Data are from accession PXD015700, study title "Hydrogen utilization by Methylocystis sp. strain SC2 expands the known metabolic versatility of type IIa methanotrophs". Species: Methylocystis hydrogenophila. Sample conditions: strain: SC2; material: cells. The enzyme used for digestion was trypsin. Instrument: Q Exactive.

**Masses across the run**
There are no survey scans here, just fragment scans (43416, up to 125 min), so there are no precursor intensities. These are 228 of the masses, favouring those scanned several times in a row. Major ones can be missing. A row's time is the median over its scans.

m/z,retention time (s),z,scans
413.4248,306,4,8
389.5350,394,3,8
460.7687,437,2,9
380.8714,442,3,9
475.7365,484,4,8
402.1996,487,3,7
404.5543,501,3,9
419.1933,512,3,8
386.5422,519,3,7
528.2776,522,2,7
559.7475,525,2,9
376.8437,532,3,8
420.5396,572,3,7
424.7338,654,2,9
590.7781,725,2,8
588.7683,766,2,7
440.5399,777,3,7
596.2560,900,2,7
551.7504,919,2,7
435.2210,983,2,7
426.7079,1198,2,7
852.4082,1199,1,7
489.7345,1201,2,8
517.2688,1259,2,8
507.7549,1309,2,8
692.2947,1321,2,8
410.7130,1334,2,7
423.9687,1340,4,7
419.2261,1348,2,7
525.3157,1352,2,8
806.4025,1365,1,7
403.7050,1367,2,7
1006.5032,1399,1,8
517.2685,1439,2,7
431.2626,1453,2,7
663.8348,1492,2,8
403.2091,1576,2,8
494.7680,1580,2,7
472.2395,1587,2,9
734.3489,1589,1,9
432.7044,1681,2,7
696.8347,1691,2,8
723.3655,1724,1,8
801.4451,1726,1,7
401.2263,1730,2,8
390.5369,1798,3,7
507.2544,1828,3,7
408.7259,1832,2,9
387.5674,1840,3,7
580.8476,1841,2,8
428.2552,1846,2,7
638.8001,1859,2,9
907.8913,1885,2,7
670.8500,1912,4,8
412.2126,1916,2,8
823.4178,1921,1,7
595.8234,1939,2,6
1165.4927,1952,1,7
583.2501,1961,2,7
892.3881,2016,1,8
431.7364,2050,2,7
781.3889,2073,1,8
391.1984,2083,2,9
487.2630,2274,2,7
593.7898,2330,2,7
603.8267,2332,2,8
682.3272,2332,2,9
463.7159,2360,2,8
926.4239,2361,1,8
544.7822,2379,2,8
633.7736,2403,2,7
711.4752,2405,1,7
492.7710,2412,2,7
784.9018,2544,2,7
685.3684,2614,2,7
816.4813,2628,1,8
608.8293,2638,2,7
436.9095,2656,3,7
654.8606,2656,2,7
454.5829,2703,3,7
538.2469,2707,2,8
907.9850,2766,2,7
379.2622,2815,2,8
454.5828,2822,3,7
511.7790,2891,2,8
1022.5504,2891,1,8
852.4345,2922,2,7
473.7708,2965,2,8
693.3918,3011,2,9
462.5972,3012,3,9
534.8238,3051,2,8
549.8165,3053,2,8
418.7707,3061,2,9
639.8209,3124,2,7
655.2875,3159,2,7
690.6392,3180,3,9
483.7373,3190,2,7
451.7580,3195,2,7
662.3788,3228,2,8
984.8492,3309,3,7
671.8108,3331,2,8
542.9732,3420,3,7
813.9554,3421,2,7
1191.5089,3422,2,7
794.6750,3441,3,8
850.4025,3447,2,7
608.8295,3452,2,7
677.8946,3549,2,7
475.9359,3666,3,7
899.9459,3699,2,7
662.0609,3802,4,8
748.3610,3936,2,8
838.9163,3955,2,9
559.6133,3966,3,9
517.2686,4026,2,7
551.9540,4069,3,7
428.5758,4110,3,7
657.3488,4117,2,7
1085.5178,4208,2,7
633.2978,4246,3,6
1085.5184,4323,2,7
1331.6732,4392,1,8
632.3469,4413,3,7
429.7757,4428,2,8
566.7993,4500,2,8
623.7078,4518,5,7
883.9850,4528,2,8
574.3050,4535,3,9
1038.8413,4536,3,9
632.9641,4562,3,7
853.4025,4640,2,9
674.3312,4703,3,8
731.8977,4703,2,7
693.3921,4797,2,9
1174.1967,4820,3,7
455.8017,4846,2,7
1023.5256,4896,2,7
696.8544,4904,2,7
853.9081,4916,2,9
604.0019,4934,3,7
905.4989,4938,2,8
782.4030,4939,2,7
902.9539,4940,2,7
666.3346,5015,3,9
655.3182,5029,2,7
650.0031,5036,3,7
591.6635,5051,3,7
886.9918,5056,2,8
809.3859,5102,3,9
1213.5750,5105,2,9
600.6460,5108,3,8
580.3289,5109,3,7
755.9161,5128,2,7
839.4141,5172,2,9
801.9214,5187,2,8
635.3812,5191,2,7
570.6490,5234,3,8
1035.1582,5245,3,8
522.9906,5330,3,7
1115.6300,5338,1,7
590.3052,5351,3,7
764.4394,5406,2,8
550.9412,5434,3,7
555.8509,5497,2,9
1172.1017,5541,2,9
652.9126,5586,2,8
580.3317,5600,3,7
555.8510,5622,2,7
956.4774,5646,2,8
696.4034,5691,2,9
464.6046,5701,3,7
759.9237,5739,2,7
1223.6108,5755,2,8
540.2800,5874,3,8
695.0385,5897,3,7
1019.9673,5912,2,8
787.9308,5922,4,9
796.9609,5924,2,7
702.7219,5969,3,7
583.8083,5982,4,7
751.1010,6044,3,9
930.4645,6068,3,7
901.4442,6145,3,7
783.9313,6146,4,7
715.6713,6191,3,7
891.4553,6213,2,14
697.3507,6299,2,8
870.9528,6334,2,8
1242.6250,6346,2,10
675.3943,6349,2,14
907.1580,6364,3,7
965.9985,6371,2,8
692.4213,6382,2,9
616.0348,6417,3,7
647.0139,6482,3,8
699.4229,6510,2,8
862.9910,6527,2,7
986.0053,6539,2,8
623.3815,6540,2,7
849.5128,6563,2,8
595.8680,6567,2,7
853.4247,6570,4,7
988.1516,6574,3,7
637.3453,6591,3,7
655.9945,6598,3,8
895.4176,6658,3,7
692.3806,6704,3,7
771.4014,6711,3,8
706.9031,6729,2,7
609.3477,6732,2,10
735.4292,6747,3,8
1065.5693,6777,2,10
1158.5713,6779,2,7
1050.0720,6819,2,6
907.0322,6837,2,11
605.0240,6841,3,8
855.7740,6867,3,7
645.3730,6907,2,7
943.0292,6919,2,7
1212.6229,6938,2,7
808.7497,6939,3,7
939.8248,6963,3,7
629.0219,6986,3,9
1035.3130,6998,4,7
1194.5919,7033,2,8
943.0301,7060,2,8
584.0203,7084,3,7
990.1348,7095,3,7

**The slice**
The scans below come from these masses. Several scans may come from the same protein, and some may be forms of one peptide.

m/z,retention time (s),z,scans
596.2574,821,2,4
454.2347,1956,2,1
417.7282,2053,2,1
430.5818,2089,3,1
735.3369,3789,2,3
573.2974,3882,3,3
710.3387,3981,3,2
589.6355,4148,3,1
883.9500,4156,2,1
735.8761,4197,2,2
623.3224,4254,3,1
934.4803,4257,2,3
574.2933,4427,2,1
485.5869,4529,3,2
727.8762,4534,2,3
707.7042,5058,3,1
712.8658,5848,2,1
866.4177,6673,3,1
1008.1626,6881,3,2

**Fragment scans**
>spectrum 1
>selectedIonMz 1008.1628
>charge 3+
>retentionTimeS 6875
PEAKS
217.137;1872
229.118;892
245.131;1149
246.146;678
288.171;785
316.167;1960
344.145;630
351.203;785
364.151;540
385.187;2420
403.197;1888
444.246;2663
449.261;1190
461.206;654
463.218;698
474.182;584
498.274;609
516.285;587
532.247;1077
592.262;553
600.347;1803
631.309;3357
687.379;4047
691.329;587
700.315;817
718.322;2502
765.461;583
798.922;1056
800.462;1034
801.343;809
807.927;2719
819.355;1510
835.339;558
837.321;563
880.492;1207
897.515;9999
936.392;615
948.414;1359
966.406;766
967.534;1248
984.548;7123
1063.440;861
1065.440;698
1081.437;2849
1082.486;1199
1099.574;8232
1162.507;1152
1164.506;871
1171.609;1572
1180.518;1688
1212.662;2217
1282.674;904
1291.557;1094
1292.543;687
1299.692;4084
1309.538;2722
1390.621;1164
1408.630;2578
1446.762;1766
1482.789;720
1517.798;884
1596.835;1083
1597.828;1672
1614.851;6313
Proposed peptide: MITDAGETFDVEVPAFSLDSPLSRPTLN (99%)
Protein: Protein ApaG (apaG, A0ABX6ED09, Methylocystis rosea)
Assignments: 246.146 (y2), 444.246 (y4), 600.347 (y5), 687.379 (y6), 800.462 (y7), 897.515 (y8), 449.261 (y8²⁺), 984.548 (y9), 1099.574 (y10), 1212.662 (y11), 1299.692 (y12), 1446.762 (y13), 1517.798 (y14), 1614.851 (y15), 807.927 (y15²⁺), 245.131 (b2), 461.206 (b4), 532.247 (b5), 819.355 (b8), 1180.518 (b11), 1408.630 (b13), 229.118 (y2-NH3), 880.492 (y8-NH3), 1282.674 (y12-NH3), 1596.835 (y15-H2O), 1597.828 (y15-NH3), 798.922 (y15-H2O²⁺), 801.343 (b8-H2O), 948.414 (b9-H2O), 1063.440 (b10-H2O), 1162.507 (b11-H2O), 1291.557 (b12-H2O), 1390.621 (b13-H2O), 217.137 (a2), 316.167 (internal-PAF), 344.145 (internal-DVE), 364.151 (internal-TFD), 403.197 (internal-PAFS), 463.218 (internal-TFDV), 516.285 (internal-PAFSL), 631.309 (internal-PAFSLD)

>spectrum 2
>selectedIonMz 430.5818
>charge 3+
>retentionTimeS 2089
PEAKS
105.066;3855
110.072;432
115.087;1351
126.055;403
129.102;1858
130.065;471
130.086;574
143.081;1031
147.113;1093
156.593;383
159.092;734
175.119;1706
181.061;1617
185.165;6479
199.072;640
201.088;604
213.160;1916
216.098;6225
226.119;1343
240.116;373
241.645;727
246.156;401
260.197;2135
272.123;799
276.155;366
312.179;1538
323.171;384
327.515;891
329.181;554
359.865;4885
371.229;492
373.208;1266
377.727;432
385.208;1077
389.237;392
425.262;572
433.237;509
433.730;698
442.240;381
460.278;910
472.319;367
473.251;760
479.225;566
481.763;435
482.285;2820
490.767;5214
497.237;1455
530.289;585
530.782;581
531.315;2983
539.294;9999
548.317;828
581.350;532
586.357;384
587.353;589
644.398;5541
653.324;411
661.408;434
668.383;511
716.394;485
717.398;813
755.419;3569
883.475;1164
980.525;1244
Proposed peptide: VIPPQSSVGIHR (99%)
Protein: Periplasmic protein-like protein (F7D13_14030, A0ABX6ENS5, Methylocystis rosea)
Assignments: 175.119 (y1), 312.179 (y2), 156.593 (y2²⁺), 425.262 (y3), 482.285 (y4), 241.645 (y4²⁺), 581.350 (y5), 668.383 (y6), 755.419 (y7), 883.475 (y8), 442.240 (y8²⁺), 980.525 (y9), 490.767 (y9²⁺), 327.515 (y9³⁺), 539.294 (y10²⁺), 359.865 (y10³⁺), 213.160 (b2), 433.237 (y8-H2O²⁺), 433.730 (y8-NH3²⁺), 481.763 (y9-H2O²⁺), 530.289 (y10-H2O²⁺), 530.782 (y10-NH3²⁺), 185.165 (a2), 216.098 (internal-QS), 226.119 (internal-PQ), 323.171 (internal-PPQ), 497.237 (internal-PPQSS), 110.072 (H immonium)

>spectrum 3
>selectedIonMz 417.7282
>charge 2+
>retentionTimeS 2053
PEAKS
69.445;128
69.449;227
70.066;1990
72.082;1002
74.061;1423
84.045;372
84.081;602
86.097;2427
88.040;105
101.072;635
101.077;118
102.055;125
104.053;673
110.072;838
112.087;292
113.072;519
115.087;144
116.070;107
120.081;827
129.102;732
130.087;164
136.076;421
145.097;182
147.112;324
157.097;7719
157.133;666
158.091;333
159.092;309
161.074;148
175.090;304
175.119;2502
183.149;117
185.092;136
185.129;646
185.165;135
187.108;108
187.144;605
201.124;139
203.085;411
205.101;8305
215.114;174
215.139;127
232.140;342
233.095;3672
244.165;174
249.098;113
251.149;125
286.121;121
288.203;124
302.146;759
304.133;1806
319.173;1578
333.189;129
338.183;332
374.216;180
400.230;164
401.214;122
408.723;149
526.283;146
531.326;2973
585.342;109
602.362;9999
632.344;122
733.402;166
Proposed peptide: TMALVSGR (99%)
Protein: Periplasmic protein-like protein (F7D13_14030, A0ABX6ENS5, Methylocystis rosea)
Assignments: 175.119 (y1), 232.140 (y2), 319.173 (y3), 531.326 (y5), 602.362 (y6), 733.402 (y7), 233.095 (b2), 304.133 (b3), 158.091 (y1-NH3), 215.114 (y2-NH3), 302.146 (y3-NH3), 400.230 (y4-H2O), 401.214 (y4-NH3), 286.121 (b3-H2O), 74.061 (a1), 205.101 (a2), 408.723 (precursor-H2O²⁺), 157.133 (internal-AL-CO), 175.090 (internal-MA-CO), 185.129 (internal-AL), 187.108 (internal-VS), 203.085 (internal-MA), 72.082 (V immonium), 86.097 (L/I immonium), 104.053 (M immonium), 112.087 (R-NH3 immonium)

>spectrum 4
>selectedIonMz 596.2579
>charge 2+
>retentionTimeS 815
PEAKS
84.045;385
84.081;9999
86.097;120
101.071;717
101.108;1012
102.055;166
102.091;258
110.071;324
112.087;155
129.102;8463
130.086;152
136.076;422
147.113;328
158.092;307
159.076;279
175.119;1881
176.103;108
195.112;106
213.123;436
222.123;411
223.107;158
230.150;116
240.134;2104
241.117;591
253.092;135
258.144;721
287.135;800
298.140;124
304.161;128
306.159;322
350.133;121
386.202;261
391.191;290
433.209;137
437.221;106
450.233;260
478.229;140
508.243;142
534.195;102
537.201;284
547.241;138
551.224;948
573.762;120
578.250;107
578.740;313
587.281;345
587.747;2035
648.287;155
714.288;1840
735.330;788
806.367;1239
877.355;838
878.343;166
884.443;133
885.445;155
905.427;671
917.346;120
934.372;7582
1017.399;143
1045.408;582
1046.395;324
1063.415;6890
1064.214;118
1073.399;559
Proposed peptide: no confident match

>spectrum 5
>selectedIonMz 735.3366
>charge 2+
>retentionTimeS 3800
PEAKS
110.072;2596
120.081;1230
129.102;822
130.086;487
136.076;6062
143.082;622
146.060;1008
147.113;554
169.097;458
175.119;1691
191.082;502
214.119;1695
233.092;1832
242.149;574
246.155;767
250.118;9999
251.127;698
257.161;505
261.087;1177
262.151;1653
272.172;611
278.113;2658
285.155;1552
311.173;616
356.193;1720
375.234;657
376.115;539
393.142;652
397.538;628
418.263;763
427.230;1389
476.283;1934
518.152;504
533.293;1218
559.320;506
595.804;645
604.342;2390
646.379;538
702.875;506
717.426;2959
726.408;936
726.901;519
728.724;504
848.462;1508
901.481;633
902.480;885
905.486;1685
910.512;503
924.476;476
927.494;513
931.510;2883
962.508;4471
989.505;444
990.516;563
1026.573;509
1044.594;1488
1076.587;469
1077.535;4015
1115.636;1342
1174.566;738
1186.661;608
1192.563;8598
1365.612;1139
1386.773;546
Proposed peptide: NYDDGGMLQTLSR (99%)
Protein: Periplasmic protein-like protein (F7D13_14030, A0ABX6ENS5, Methylocystis rosea)
Assignments: 175.119 (y1), 262.151 (y2), 375.234 (y3), 476.283 (y4), 604.342 (y5), 717.426 (y6), 848.462 (y7), 905.486 (y8), 962.508 (y9), 1077.535 (y10), 1192.563 (y11), 278.113 (b2), 393.142 (b3), 261.087 (b2-NH3), 376.115 (b3-NH3), 250.118 (a2), 242.149 (internal-LQ), 136.076 (Y immonium)

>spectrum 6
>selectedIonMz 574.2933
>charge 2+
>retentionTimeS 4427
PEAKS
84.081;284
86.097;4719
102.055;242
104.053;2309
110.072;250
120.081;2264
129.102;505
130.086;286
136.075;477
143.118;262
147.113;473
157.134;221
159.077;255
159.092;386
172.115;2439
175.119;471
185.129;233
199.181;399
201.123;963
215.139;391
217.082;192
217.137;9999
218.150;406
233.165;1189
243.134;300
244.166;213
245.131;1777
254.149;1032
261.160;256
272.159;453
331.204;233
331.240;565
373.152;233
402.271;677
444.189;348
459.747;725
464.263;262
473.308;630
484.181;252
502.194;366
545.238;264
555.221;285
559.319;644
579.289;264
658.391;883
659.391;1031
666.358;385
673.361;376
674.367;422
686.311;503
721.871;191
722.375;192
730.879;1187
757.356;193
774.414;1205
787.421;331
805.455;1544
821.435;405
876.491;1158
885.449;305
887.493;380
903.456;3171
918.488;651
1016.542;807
Proposed peptide: MIEDWAALAK (99%)
Protein: Carboxymuconolactone decarboxylase family protein (EHO51_14255, A0A3G8M7C6, Methylocystis rosea)
Assignments: 147.113 (y1), 218.150 (y2), 402.271 (y4), 473.308 (y5), 659.391 (y6), 774.414 (y7), 903.456 (y8), 1016.542 (y9), 245.131 (b2), 129.102 (y1-H2O), 130.086 (y1-NH3), 201.123 (y2-NH3), 885.449 (y8-H2O), 217.137 (a2), 157.134 (internal-AL-CO), 185.129 (internal-AL), 215.139 (internal-IE-CO), 243.134 (internal-IE), 373.152 (internal-DWA), 444.189 (internal-DWAA), 502.194 (internal-EDWA), 84.081 (K-NH3 immonium), 86.097 (L/I immonium), 102.055 (E immonium), 104.053 (M immonium), 159.092 (W immonium)

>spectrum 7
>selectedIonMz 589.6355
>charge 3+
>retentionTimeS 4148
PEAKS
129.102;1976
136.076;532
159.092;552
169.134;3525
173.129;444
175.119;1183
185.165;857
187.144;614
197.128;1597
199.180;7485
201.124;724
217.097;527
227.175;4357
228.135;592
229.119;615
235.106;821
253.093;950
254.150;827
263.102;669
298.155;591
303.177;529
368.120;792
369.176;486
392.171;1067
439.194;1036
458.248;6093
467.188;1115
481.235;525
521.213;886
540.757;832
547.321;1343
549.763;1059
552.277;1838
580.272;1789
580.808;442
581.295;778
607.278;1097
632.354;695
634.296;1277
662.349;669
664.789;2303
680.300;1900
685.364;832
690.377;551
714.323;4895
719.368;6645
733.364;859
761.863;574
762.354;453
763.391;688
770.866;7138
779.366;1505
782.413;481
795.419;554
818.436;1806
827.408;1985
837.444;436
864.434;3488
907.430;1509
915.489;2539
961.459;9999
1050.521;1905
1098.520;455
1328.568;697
Proposed peptide: ILIVDDHPMVIEGC(+57.02)R (99%)
Protein: DNA-binding response regulator (EHO51_16485, A0A3G8MBN0, Methylocystis rosea)
Assignments: 175.119 (y1), 392.171 (y3), 521.213 (y4), 634.296 (y5), 733.364 (y6), 961.459 (y8), 481.235 (y8²⁺), 1098.520 (y9), 549.763 (y9²⁺), 607.278 (y10²⁺), 1328.568 (y11), 664.789 (y11²⁺), 714.323 (y12²⁺), 770.866 (y13²⁺), 827.408 (y14²⁺), 227.175 (b2), 540.757 (y9-H2O²⁺), 761.863 (y13-H2O²⁺), 762.354 (y13-NH3²⁺), 199.180 (a2), 253.093 (internal-DH), 368.120 (internal-DDH), 467.188 (internal-VDDH)

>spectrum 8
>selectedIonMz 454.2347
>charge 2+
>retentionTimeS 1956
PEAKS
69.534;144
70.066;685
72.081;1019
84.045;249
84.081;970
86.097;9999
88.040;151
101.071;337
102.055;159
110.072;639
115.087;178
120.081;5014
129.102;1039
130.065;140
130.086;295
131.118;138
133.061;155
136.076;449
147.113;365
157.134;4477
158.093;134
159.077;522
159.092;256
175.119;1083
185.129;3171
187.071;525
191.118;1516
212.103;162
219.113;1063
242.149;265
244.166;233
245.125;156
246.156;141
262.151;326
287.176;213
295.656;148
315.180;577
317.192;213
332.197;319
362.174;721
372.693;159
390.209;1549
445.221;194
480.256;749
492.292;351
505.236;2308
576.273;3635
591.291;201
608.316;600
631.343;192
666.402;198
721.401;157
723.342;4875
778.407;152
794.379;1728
Proposed peptide: LAFADQSR (99%)
Protein: DNA-binding response regulator (EHO51_16485, A0A3G8MBN0, Methylocystis rosea)
Assignments: 175.119 (y1), 262.151 (y2), 390.209 (y3), 505.236 (y4), 576.273 (y5), 723.342 (y6), 362.174 (y6²⁺), 794.379 (y7), 185.129 (b2), 332.197 (b3), 158.093 (y1-NH3), 245.125 (y2-NH3), 157.134 (a2), 159.077 (internal-AD-CO), 187.071 (internal-AD), 191.118 (internal-AF-CO), 219.113 (internal-AF), 84.045 (Q-NH3 immonium), 86.097 (L/I immonium), 88.040 (D immonium), 101.071 (Q immonium), 120.081 (F immonium)

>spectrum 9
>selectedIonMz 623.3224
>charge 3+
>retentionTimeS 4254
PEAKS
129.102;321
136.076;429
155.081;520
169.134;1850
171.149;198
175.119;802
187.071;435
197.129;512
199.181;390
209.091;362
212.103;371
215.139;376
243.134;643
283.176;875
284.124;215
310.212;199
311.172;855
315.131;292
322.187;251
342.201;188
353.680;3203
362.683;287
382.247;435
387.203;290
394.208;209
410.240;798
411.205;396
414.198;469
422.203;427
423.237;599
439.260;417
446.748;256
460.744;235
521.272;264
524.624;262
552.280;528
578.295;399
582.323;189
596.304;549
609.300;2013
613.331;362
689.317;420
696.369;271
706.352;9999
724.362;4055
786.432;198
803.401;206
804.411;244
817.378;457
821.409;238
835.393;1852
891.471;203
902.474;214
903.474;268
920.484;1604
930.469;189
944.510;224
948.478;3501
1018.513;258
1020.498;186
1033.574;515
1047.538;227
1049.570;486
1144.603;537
Proposed peptide: GPGVVGEQPVLEPGETFR (98%)
Protein: Protein ApaG (apaG, A0ABX6ED09, Methylocystis rosea)
Assignments: 175.119 (y1), 322.187 (y2), 423.237 (y3), 552.280 (y4), 609.300 (y5), 706.352 (y6), 353.680 (y6²⁺), 835.393 (y7), 948.478 (y8), 1047.538 (y9), 1144.603 (y10), 155.081 (b2), 212.103 (b3), 311.172 (b4), 410.240 (b5), 596.304 (b7), 724.362 (b8), 821.409 (b9), 920.484 (b10), 1033.574 (b11), 817.378 (y7-H2O), 930.469 (y8-H2O), 578.295 (b7-H2O), 803.401 (b9-H2O), 902.474 (b10-H2O), 283.176 (a4), 382.247 (a5), 696.369 (a8), 169.134 (internal-PV-CO), 187.071 (internal-GE), 197.129 (internal-PV), 215.139 (internal-LE-CO), 243.134 (internal-LE), 284.124 (internal-EPG), 310.212 (internal-PVL), 315.131 (internal-GEQ), 342.201 (internal-VLE), 414.198 (internal-VGEQ)

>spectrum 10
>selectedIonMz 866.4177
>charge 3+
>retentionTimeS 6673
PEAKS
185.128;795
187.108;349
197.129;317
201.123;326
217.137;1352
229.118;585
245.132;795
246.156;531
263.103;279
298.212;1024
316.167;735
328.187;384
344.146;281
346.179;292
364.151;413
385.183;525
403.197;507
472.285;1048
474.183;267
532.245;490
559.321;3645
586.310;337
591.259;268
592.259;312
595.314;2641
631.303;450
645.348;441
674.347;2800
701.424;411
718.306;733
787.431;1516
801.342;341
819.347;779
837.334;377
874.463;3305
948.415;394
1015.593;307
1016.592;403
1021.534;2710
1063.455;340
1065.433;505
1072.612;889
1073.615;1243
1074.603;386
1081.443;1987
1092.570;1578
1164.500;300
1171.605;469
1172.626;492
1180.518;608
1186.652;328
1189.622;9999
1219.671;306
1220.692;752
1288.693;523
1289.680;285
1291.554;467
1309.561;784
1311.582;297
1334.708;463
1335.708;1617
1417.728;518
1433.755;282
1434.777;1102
Relative to scan 1, this peptide measures about 425.24 Da lighter. Recurring here: that scan's b2, b5, b8 and b11. Moved by the same mass: scan 1's y8 to 472.285 (y4 here), y9 to 559.321 (y5 here), y10 to 674.347 (y6 here), y11 to 787.431 (y7 here), y12 to 874.463 (y8 here).
Proposed peptide: MITDAGETFDVEVPAFSLDSPLSR (99%)
Protein: Protein ApaG (apaG, A0ABX6ED09, Methylocystis rosea)
Assignments: 472.285 (y4), 559.321 (y5), 674.347 (y6), 787.431 (y7), 874.463 (y8), 1021.534 (y9), 1092.570 (y10), 1189.622 (y11), 595.314 (y11²⁺), 1288.693 (y12), 1417.728 (y13), 245.132 (b2), 346.179 (b3), 532.245 (b5), 718.306 (b7), 819.347 (b8), 1081.443 (b10), 1180.518 (b11), 1309.561 (b12), 1171.605 (y11-H2O), 586.310 (y11-H2O²⁺), 801.342 (b8-H2O), 948.415 (b9-H2O), 1291.554 (b12-H2O), 217.137 (a2), 197.129 (internal-VP), 201.123 (internal-SL), 229.118 (internal-VE), 263.103 (internal-FD), 316.167 (internal-PAF), 328.187 (internal-VEV), 344.146 (internal-DVE), 364.151 (internal-TFD), 403.197 (internal-PAFS)

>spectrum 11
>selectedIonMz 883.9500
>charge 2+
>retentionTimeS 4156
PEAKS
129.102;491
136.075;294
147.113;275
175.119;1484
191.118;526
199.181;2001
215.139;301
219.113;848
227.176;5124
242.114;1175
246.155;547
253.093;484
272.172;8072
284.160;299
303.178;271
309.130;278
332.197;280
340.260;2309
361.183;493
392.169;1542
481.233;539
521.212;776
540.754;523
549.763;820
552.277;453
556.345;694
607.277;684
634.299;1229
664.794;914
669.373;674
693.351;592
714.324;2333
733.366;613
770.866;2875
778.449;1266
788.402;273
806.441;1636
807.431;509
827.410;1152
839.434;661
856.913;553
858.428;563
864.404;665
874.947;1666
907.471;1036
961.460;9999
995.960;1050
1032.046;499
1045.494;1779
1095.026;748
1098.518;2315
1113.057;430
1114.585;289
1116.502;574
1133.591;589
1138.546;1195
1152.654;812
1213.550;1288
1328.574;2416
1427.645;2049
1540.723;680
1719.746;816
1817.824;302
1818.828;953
Same neutral mass as scan 7, in a different charge state and at about the same time. The peaks in common include that scan's y9, y9²⁺, y10²⁺, y11, y11²⁺, y12²⁺, y13²⁺ and y14²⁺.
Proposed peptide: ILIVDDHPMVIEGC(+57.02)R (99%)
Protein: DNA-binding response regulator (EHO51_16485, A0A3G8MBN0, Methylocystis rosea)
Assignments: 175.119 (y1), 392.169 (y3), 521.212 (y4), 634.299 (y5), 733.366 (y6), 864.404 (y7), 961.460 (y8), 481.233 (y8²⁺), 1098.518 (y9), 549.763 (y9²⁺), 1213.550 (y10), 607.277 (y10²⁺), 1328.574 (y11), 664.794 (y11²⁺), 1427.645 (y12), 714.324 (y12²⁺), 1540.723 (y13), 770.866 (y13²⁺), 827.410 (y14²⁺), 227.176 (b2), 340.260 (b3), 806.441 (b7), 540.754 (y9-H2O²⁺), 199.181 (a2), 778.449 (a7), 874.947 (precursor-H2O²⁺), 253.093 (internal-DH)

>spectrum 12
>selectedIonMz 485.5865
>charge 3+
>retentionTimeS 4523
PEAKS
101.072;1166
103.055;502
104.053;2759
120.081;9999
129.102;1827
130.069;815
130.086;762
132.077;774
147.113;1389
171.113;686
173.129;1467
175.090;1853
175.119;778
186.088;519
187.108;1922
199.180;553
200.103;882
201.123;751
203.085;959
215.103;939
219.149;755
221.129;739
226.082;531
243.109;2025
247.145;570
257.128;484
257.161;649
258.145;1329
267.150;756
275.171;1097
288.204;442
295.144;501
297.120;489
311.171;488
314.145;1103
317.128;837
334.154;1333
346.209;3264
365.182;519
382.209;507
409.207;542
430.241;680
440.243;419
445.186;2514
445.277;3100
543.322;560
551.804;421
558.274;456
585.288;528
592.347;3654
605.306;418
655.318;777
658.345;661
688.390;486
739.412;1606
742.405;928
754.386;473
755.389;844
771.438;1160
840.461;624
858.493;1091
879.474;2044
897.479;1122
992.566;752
Proposed peptide: MANQIGTFFVAQK (99%)
Protein: Formate dehydrogenase subunit delta (F7D13_05505, A0ABX6EFH9, Methylocystis rosea)
Assignments: 147.113 (y1), 275.171 (y2), 346.209 (y3), 445.277 (y4), 592.347 (y5), 739.412 (y6), 840.461 (y7), 897.479 (y8), 203.085 (b2), 317.128 (b3), 445.186 (b4), 558.274 (b5), 129.102 (y1-H2O), 130.086 (y1-NH3), 257.161 (y2-H2O), 258.145 (y2-NH3), 879.474 (y8-H2O), 440.243 (y8-H2O²⁺), 992.566 (y9-H2O), 175.090 (a2), 171.113 (internal-IG), 186.088 (internal-AN), 200.103 (internal-AQ), 219.149 (internal-FV-CO), 243.109 (internal-NQ), 247.145 (internal-FV), 267.150 (internal-FF-CO), 295.144 (internal-FF), 314.145 (internal-ANQ), 101.072 (Q immonium), 104.053 (M immonium), 120.081 (F immonium)

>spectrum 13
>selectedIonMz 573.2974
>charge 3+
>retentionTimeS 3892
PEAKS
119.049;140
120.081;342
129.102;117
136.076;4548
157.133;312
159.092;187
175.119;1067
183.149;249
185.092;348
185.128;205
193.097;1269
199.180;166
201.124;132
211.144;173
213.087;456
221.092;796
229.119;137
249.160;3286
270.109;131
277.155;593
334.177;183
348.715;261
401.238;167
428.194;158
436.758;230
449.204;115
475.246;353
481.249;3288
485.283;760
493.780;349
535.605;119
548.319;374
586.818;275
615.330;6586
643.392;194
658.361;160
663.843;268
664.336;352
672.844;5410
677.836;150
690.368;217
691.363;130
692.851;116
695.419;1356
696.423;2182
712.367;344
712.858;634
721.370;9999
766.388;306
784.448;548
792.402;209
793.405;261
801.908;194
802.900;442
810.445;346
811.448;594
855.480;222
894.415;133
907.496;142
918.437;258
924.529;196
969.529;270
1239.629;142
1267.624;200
Proposed peptide: none found

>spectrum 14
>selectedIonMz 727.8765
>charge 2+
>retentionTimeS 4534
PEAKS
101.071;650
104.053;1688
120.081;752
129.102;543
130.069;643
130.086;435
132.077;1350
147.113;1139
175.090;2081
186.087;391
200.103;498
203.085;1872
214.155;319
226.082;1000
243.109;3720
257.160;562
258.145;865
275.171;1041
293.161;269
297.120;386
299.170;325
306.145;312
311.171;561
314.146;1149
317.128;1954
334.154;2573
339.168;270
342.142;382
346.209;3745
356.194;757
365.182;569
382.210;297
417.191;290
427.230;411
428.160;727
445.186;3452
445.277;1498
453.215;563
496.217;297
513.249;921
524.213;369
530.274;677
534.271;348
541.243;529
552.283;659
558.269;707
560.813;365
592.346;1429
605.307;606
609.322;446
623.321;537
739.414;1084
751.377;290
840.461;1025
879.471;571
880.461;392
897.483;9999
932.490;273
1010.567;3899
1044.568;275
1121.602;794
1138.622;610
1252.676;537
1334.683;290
Same neutral mass as scan 12, in a different charge state and at about the same time. Shared peaks include scan 12's y1, y2, y3, y4, y5, y6, y7 and y8.
Proposed peptide: MANQIGTFFVAQK (99%)
Protein: Formate dehydrogenase subunit delta (F7D13_05505, A0ABX6EFH9, Methylocystis rosea)
Assignments: 147.113 (y1), 275.171 (y2), 346.209 (y3), 445.277 (y4), 592.346 (y5), 739.414 (y6), 840.461 (y7), 897.483 (y8), 1010.567 (y9), 1138.622 (y10), 1252.676 (y11), 203.085 (b2), 317.128 (b3), 445.186 (b4), 558.269 (b5), 129.102 (y1-H2O), 130.086 (y1-NH3), 257.160 (y2-H2O), 258.145 (y2-NH3), 879.471 (y8-H2O), 880.461 (y8-NH3), 1121.602 (y10-NH3), 560.813 (y10-H2O²⁺), 428.160 (b4-NH3), 541.243 (b5-NH3), 175.090 (a2), 417.191 (a4), 530.274 (a5), 186.087 (internal-AN), 200.103 (internal-AQ), 243.109 (internal-NQ), 299.170 (internal-QIG), 306.145 (internal-GTF), 314.146 (internal-ANQ), 356.194 (internal-NQI), 427.230 (internal-ANQI), 453.215 (internal-GTFF), 101.071 (Q immonium), 104.053 (M immonium), 120.081 (F immonium)

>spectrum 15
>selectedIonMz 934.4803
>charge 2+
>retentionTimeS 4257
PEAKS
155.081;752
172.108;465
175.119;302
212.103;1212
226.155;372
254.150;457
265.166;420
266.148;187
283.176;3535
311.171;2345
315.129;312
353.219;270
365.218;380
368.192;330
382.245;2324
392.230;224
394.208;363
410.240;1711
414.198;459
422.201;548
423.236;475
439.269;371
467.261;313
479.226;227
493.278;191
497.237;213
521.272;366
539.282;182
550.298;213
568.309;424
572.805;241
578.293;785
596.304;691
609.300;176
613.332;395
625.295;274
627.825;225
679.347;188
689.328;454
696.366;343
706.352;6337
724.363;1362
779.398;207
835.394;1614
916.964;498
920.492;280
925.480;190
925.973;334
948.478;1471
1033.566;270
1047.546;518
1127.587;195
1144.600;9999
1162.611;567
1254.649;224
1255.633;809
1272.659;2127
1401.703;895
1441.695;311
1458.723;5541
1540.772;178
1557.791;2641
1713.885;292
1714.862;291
Same neutral mass as scan 9, in a different charge state and at about the same time. The peaks in common include scan 9's y1, y3, y5, y6, y7, y8, y9 and y10.
Proposed peptide: GPGVVGEQPVLEPGETFR (99%)
Protein: Protein ApaG (apaG, A0ABX6ED09, Methylocystis rosea)
Assignments: 175.119 (y1), 423.236 (y3), 609.300 (y5), 706.352 (y6), 835.394 (y7), 948.478 (y8), 1047.546 (y9), 1144.600 (y10), 572.805 (y10²⁺), 1272.659 (y11), 1401.703 (y12), 1458.723 (y13), 1557.791 (y14), 779.398 (y14²⁺), 1713.885 (y16), 155.081 (b2), 212.103 (b3), 311.171 (b4), 410.240 (b5), 467.261 (b6), 596.304 (b7), 724.363 (b8), 920.492 (b10), 1033.566 (b11), 1162.611 (b12), 689.328 (y6-NH3), 1254.649 (y11-H2O), 1255.633 (y11-NH3), 627.825 (y11-H2O²⁺), 1441.695 (y13-NH3), 1540.772 (y14-NH3), 392.230 (b5-H2O), 578.293 (b7-H2O), 283.176 (a4), 382.245 (a5), 439.269 (a6), 568.309 (a7), 696.366 (a8), 925.480 (precursor-H2O²⁺), 925.973 (precursor-NH3²⁺), 254.150 (internal-PGV), 315.129 (internal-GEQ), 353.219 (internal-PGVV), 414.198 (internal-VGEQ), 539.282 (internal-PGVVGE)

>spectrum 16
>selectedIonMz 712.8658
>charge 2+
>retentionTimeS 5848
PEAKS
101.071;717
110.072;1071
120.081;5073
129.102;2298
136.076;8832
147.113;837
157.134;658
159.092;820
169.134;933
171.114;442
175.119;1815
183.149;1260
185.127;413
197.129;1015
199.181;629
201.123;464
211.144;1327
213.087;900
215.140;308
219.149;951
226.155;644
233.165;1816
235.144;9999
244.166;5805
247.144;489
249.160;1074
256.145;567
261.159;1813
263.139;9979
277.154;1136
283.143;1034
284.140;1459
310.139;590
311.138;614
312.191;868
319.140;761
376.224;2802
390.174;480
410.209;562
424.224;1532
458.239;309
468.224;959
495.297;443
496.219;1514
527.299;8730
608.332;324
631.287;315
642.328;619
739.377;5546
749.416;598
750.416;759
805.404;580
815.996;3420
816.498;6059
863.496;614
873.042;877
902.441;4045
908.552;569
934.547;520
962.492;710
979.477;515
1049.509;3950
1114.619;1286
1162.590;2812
Proposed peptide: VYIFYPDPWPK (50%) or VYLFYPDPWPK (50%)
Protein: tRNA (guanine-N(7)-)-methyltransferase (trmB, A0A9W6GTK7, Methylocystis echinoides)
Assignments, taking the likeliest candidate: 147.113 (y1), 244.166 (y2), 527.299 (y4), 642.328 (y5), 739.377 (y6), 902.441 (y7), 1049.509 (y8), 1162.590 (y9), 263.139 (b2), 376.224 (b3), 129.102 (y1-H2O), 226.155 (y2-H2O), 235.144 (a2), 213.087 (internal-PD), 233.165 (internal-IF-CO), 249.160 (internal-YI-CO), 256.145 (internal-PW-CO), 261.159 (internal-IF), 277.154 (internal-YI), 283.143 (internal-FY-CO), 284.140 (internal-PW), 310.139 (internal-PDP), 311.138 (internal-FY), 424.224 (internal-YIF), 496.219 (internal-PDPW), 120.081 (F immonium), 136.076 (Y immonium), 159.092 (W immonium)

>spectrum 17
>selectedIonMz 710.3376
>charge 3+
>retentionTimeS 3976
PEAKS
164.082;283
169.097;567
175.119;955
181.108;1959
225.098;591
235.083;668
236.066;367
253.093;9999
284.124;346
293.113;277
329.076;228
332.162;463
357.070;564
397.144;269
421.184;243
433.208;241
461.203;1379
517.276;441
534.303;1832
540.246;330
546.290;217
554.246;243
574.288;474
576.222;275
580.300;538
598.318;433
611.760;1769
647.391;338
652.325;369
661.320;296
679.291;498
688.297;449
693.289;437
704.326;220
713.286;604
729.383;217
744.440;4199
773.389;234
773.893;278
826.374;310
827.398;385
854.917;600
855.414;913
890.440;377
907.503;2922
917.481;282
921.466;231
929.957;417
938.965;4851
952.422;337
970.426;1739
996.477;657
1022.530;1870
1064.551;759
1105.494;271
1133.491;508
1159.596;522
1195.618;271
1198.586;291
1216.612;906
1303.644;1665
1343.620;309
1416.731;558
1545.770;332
Proposed peptide: no peptide assigned

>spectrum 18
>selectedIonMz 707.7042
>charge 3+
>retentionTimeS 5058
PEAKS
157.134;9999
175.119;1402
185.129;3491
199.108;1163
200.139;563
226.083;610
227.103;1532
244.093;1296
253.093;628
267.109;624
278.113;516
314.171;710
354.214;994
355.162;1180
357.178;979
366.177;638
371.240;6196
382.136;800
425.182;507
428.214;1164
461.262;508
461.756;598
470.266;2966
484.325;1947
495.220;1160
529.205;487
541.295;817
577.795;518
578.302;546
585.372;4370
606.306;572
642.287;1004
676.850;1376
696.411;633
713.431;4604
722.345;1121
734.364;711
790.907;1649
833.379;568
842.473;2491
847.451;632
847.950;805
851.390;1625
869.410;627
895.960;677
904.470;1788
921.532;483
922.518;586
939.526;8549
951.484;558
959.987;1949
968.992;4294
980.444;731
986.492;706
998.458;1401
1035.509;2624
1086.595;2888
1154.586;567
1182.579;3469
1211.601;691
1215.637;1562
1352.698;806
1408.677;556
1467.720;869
Proposed peptide: unidentified

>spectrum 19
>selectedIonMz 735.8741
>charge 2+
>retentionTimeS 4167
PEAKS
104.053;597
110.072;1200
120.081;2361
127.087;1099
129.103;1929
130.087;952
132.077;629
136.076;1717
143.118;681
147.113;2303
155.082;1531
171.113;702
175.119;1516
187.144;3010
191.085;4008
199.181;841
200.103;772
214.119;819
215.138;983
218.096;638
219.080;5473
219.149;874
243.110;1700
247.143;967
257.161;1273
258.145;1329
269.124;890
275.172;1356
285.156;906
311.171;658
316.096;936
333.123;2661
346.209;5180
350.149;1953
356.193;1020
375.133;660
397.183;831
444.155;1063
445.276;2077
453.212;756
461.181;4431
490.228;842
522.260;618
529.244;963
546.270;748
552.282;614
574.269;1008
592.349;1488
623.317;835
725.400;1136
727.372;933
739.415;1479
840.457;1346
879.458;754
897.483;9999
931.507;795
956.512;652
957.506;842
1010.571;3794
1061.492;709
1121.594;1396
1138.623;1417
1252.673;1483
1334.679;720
Compared with scan 14, the neutral mass is about 16.00 Da heavier. The peaks in common include scan 14's y4, y5, y6, y7, y8, y9, y10 and y11. Moved by the same mass: scan 14's b2 to 219.080, b3 to 333.123, b4 to 461.181, b5 to 574.269.
Proposed peptide: M(+15.99)ANQIGTFFVAQK (99%)
Protein: Formate dehydrogenase subunit delta (F7D13_05505, A0ABX6EFH9, Methylocystis rosea)
Assignments: 147.113 (y1), 275.172 (y2), 346.209 (y3), 445.276 (y4), 592.349 (y5), 739.415 (y6), 840.457 (y7), 897.483 (y8), 1010.571 (y9), 1138.623 (y10), 1252.673 (y11), 219.080 (b2), 333.123 (b3), 461.181 (b4), 574.269 (b5), 129.103 (y1-H2O), 130.087 (y1-NH3), 257.161 (y2-H2O), 258.145 (y2-NH3), 1121.594 (y10-NH3), 155.082 (b2-CH4SO), 269.124 (b3-CH4SO), 316.096 (b3-NH3), 397.183 (b4-CH4SO), 444.155 (b4-NH3), 191.085 (a2), 546.270 (a5), 143.118 (internal-IG-CO), 171.113 (internal-IG), 200.103 (internal-AQ), 219.149 (internal-FV-CO), 243.110 (internal-NQ), 247.143 (internal-FV), 356.193 (internal-NQI), 453.212 (internal-GTFF), 104.053 (M immonium), 120.081 (F immonium)

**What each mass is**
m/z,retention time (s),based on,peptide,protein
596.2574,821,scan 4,unassigned,-
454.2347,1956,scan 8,LAFADQSR,DNA-binding response regulator (A0A3G8MBN0)
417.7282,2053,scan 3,TMALVSGR,Periplasmic protein-like protein (A0ABX6ENS5)
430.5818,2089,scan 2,VIPPQSSVGIHR,Periplasmic protein-like protein (A0ABX6ENS5)
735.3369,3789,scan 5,NYDDGGMLQTLSR,Periplasmic protein-like protein (A0ABX6ENS5)
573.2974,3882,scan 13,unassigned,-
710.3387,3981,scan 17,unassigned,-
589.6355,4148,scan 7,ILIVDDHPMVIEGC(+57.02)R,DNA-binding response regulator (A0A3G8MBN0)
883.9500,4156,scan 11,ILIVDDHPMVIEGC(+57.02)R,DNA-binding response regulator (A0A3G8MBN0)
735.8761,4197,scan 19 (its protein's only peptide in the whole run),M(+15.99)ANQIGTFFVAQK,Formate dehydrogenase subunit delta (A0ABX6EFH9) (rests on one peptide)
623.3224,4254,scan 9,GPGVVGEQPVLEPGETFR,apaG
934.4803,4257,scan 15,GPGVVGEQPVLEPGETFR,apaG
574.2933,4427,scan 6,MIEDWAALAK,Carboxymuconolactone decarboxylase family protein (A0A3G8M7C6)
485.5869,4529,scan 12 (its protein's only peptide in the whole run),MANQIGTFFVAQK,Formate dehydrogenase subunit delta (A0ABX6EFH9) (rests on one peptide)
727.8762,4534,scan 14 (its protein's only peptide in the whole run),MANQIGTFFVAQK,Formate dehydrogenase subunit delta (A0ABX6EFH9) (rests on one peptide)
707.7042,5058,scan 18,unassigned,-
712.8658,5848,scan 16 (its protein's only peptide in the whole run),VYIFYPDPWPK (I or L uncertain),trmB (rests on one peptide)
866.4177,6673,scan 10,MITDAGETFDVEVPAFSLDSPLSR,apaG
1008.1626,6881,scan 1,MITDAGETFDVEVPAFSLDSPLSRPTLN,apaG

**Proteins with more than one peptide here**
- Scans 1, 9, 10 and 15: 3 peptides of Protein ApaG (apaG, A0ABX6ED09, Methylocystis rosea). These scans cover residues 66-83 and 103-130 of its 130 residues.
- Scans 2, 3 and 5: 3 peptides of Periplasmic protein-like protein (F7D13_14030, A0ABX6ENS5, Methylocystis rosea). These scans cover residues 115-122, 138-149 and 169-181 of its 222 residues.
- Scans 7, 8 and 11: 2 peptides of DNA-binding response regulator (EHO51_16485, A0A3G8MBN0, Methylocystis rosea). These scans cover residues 3-17 and 131-138 of its 210 residues.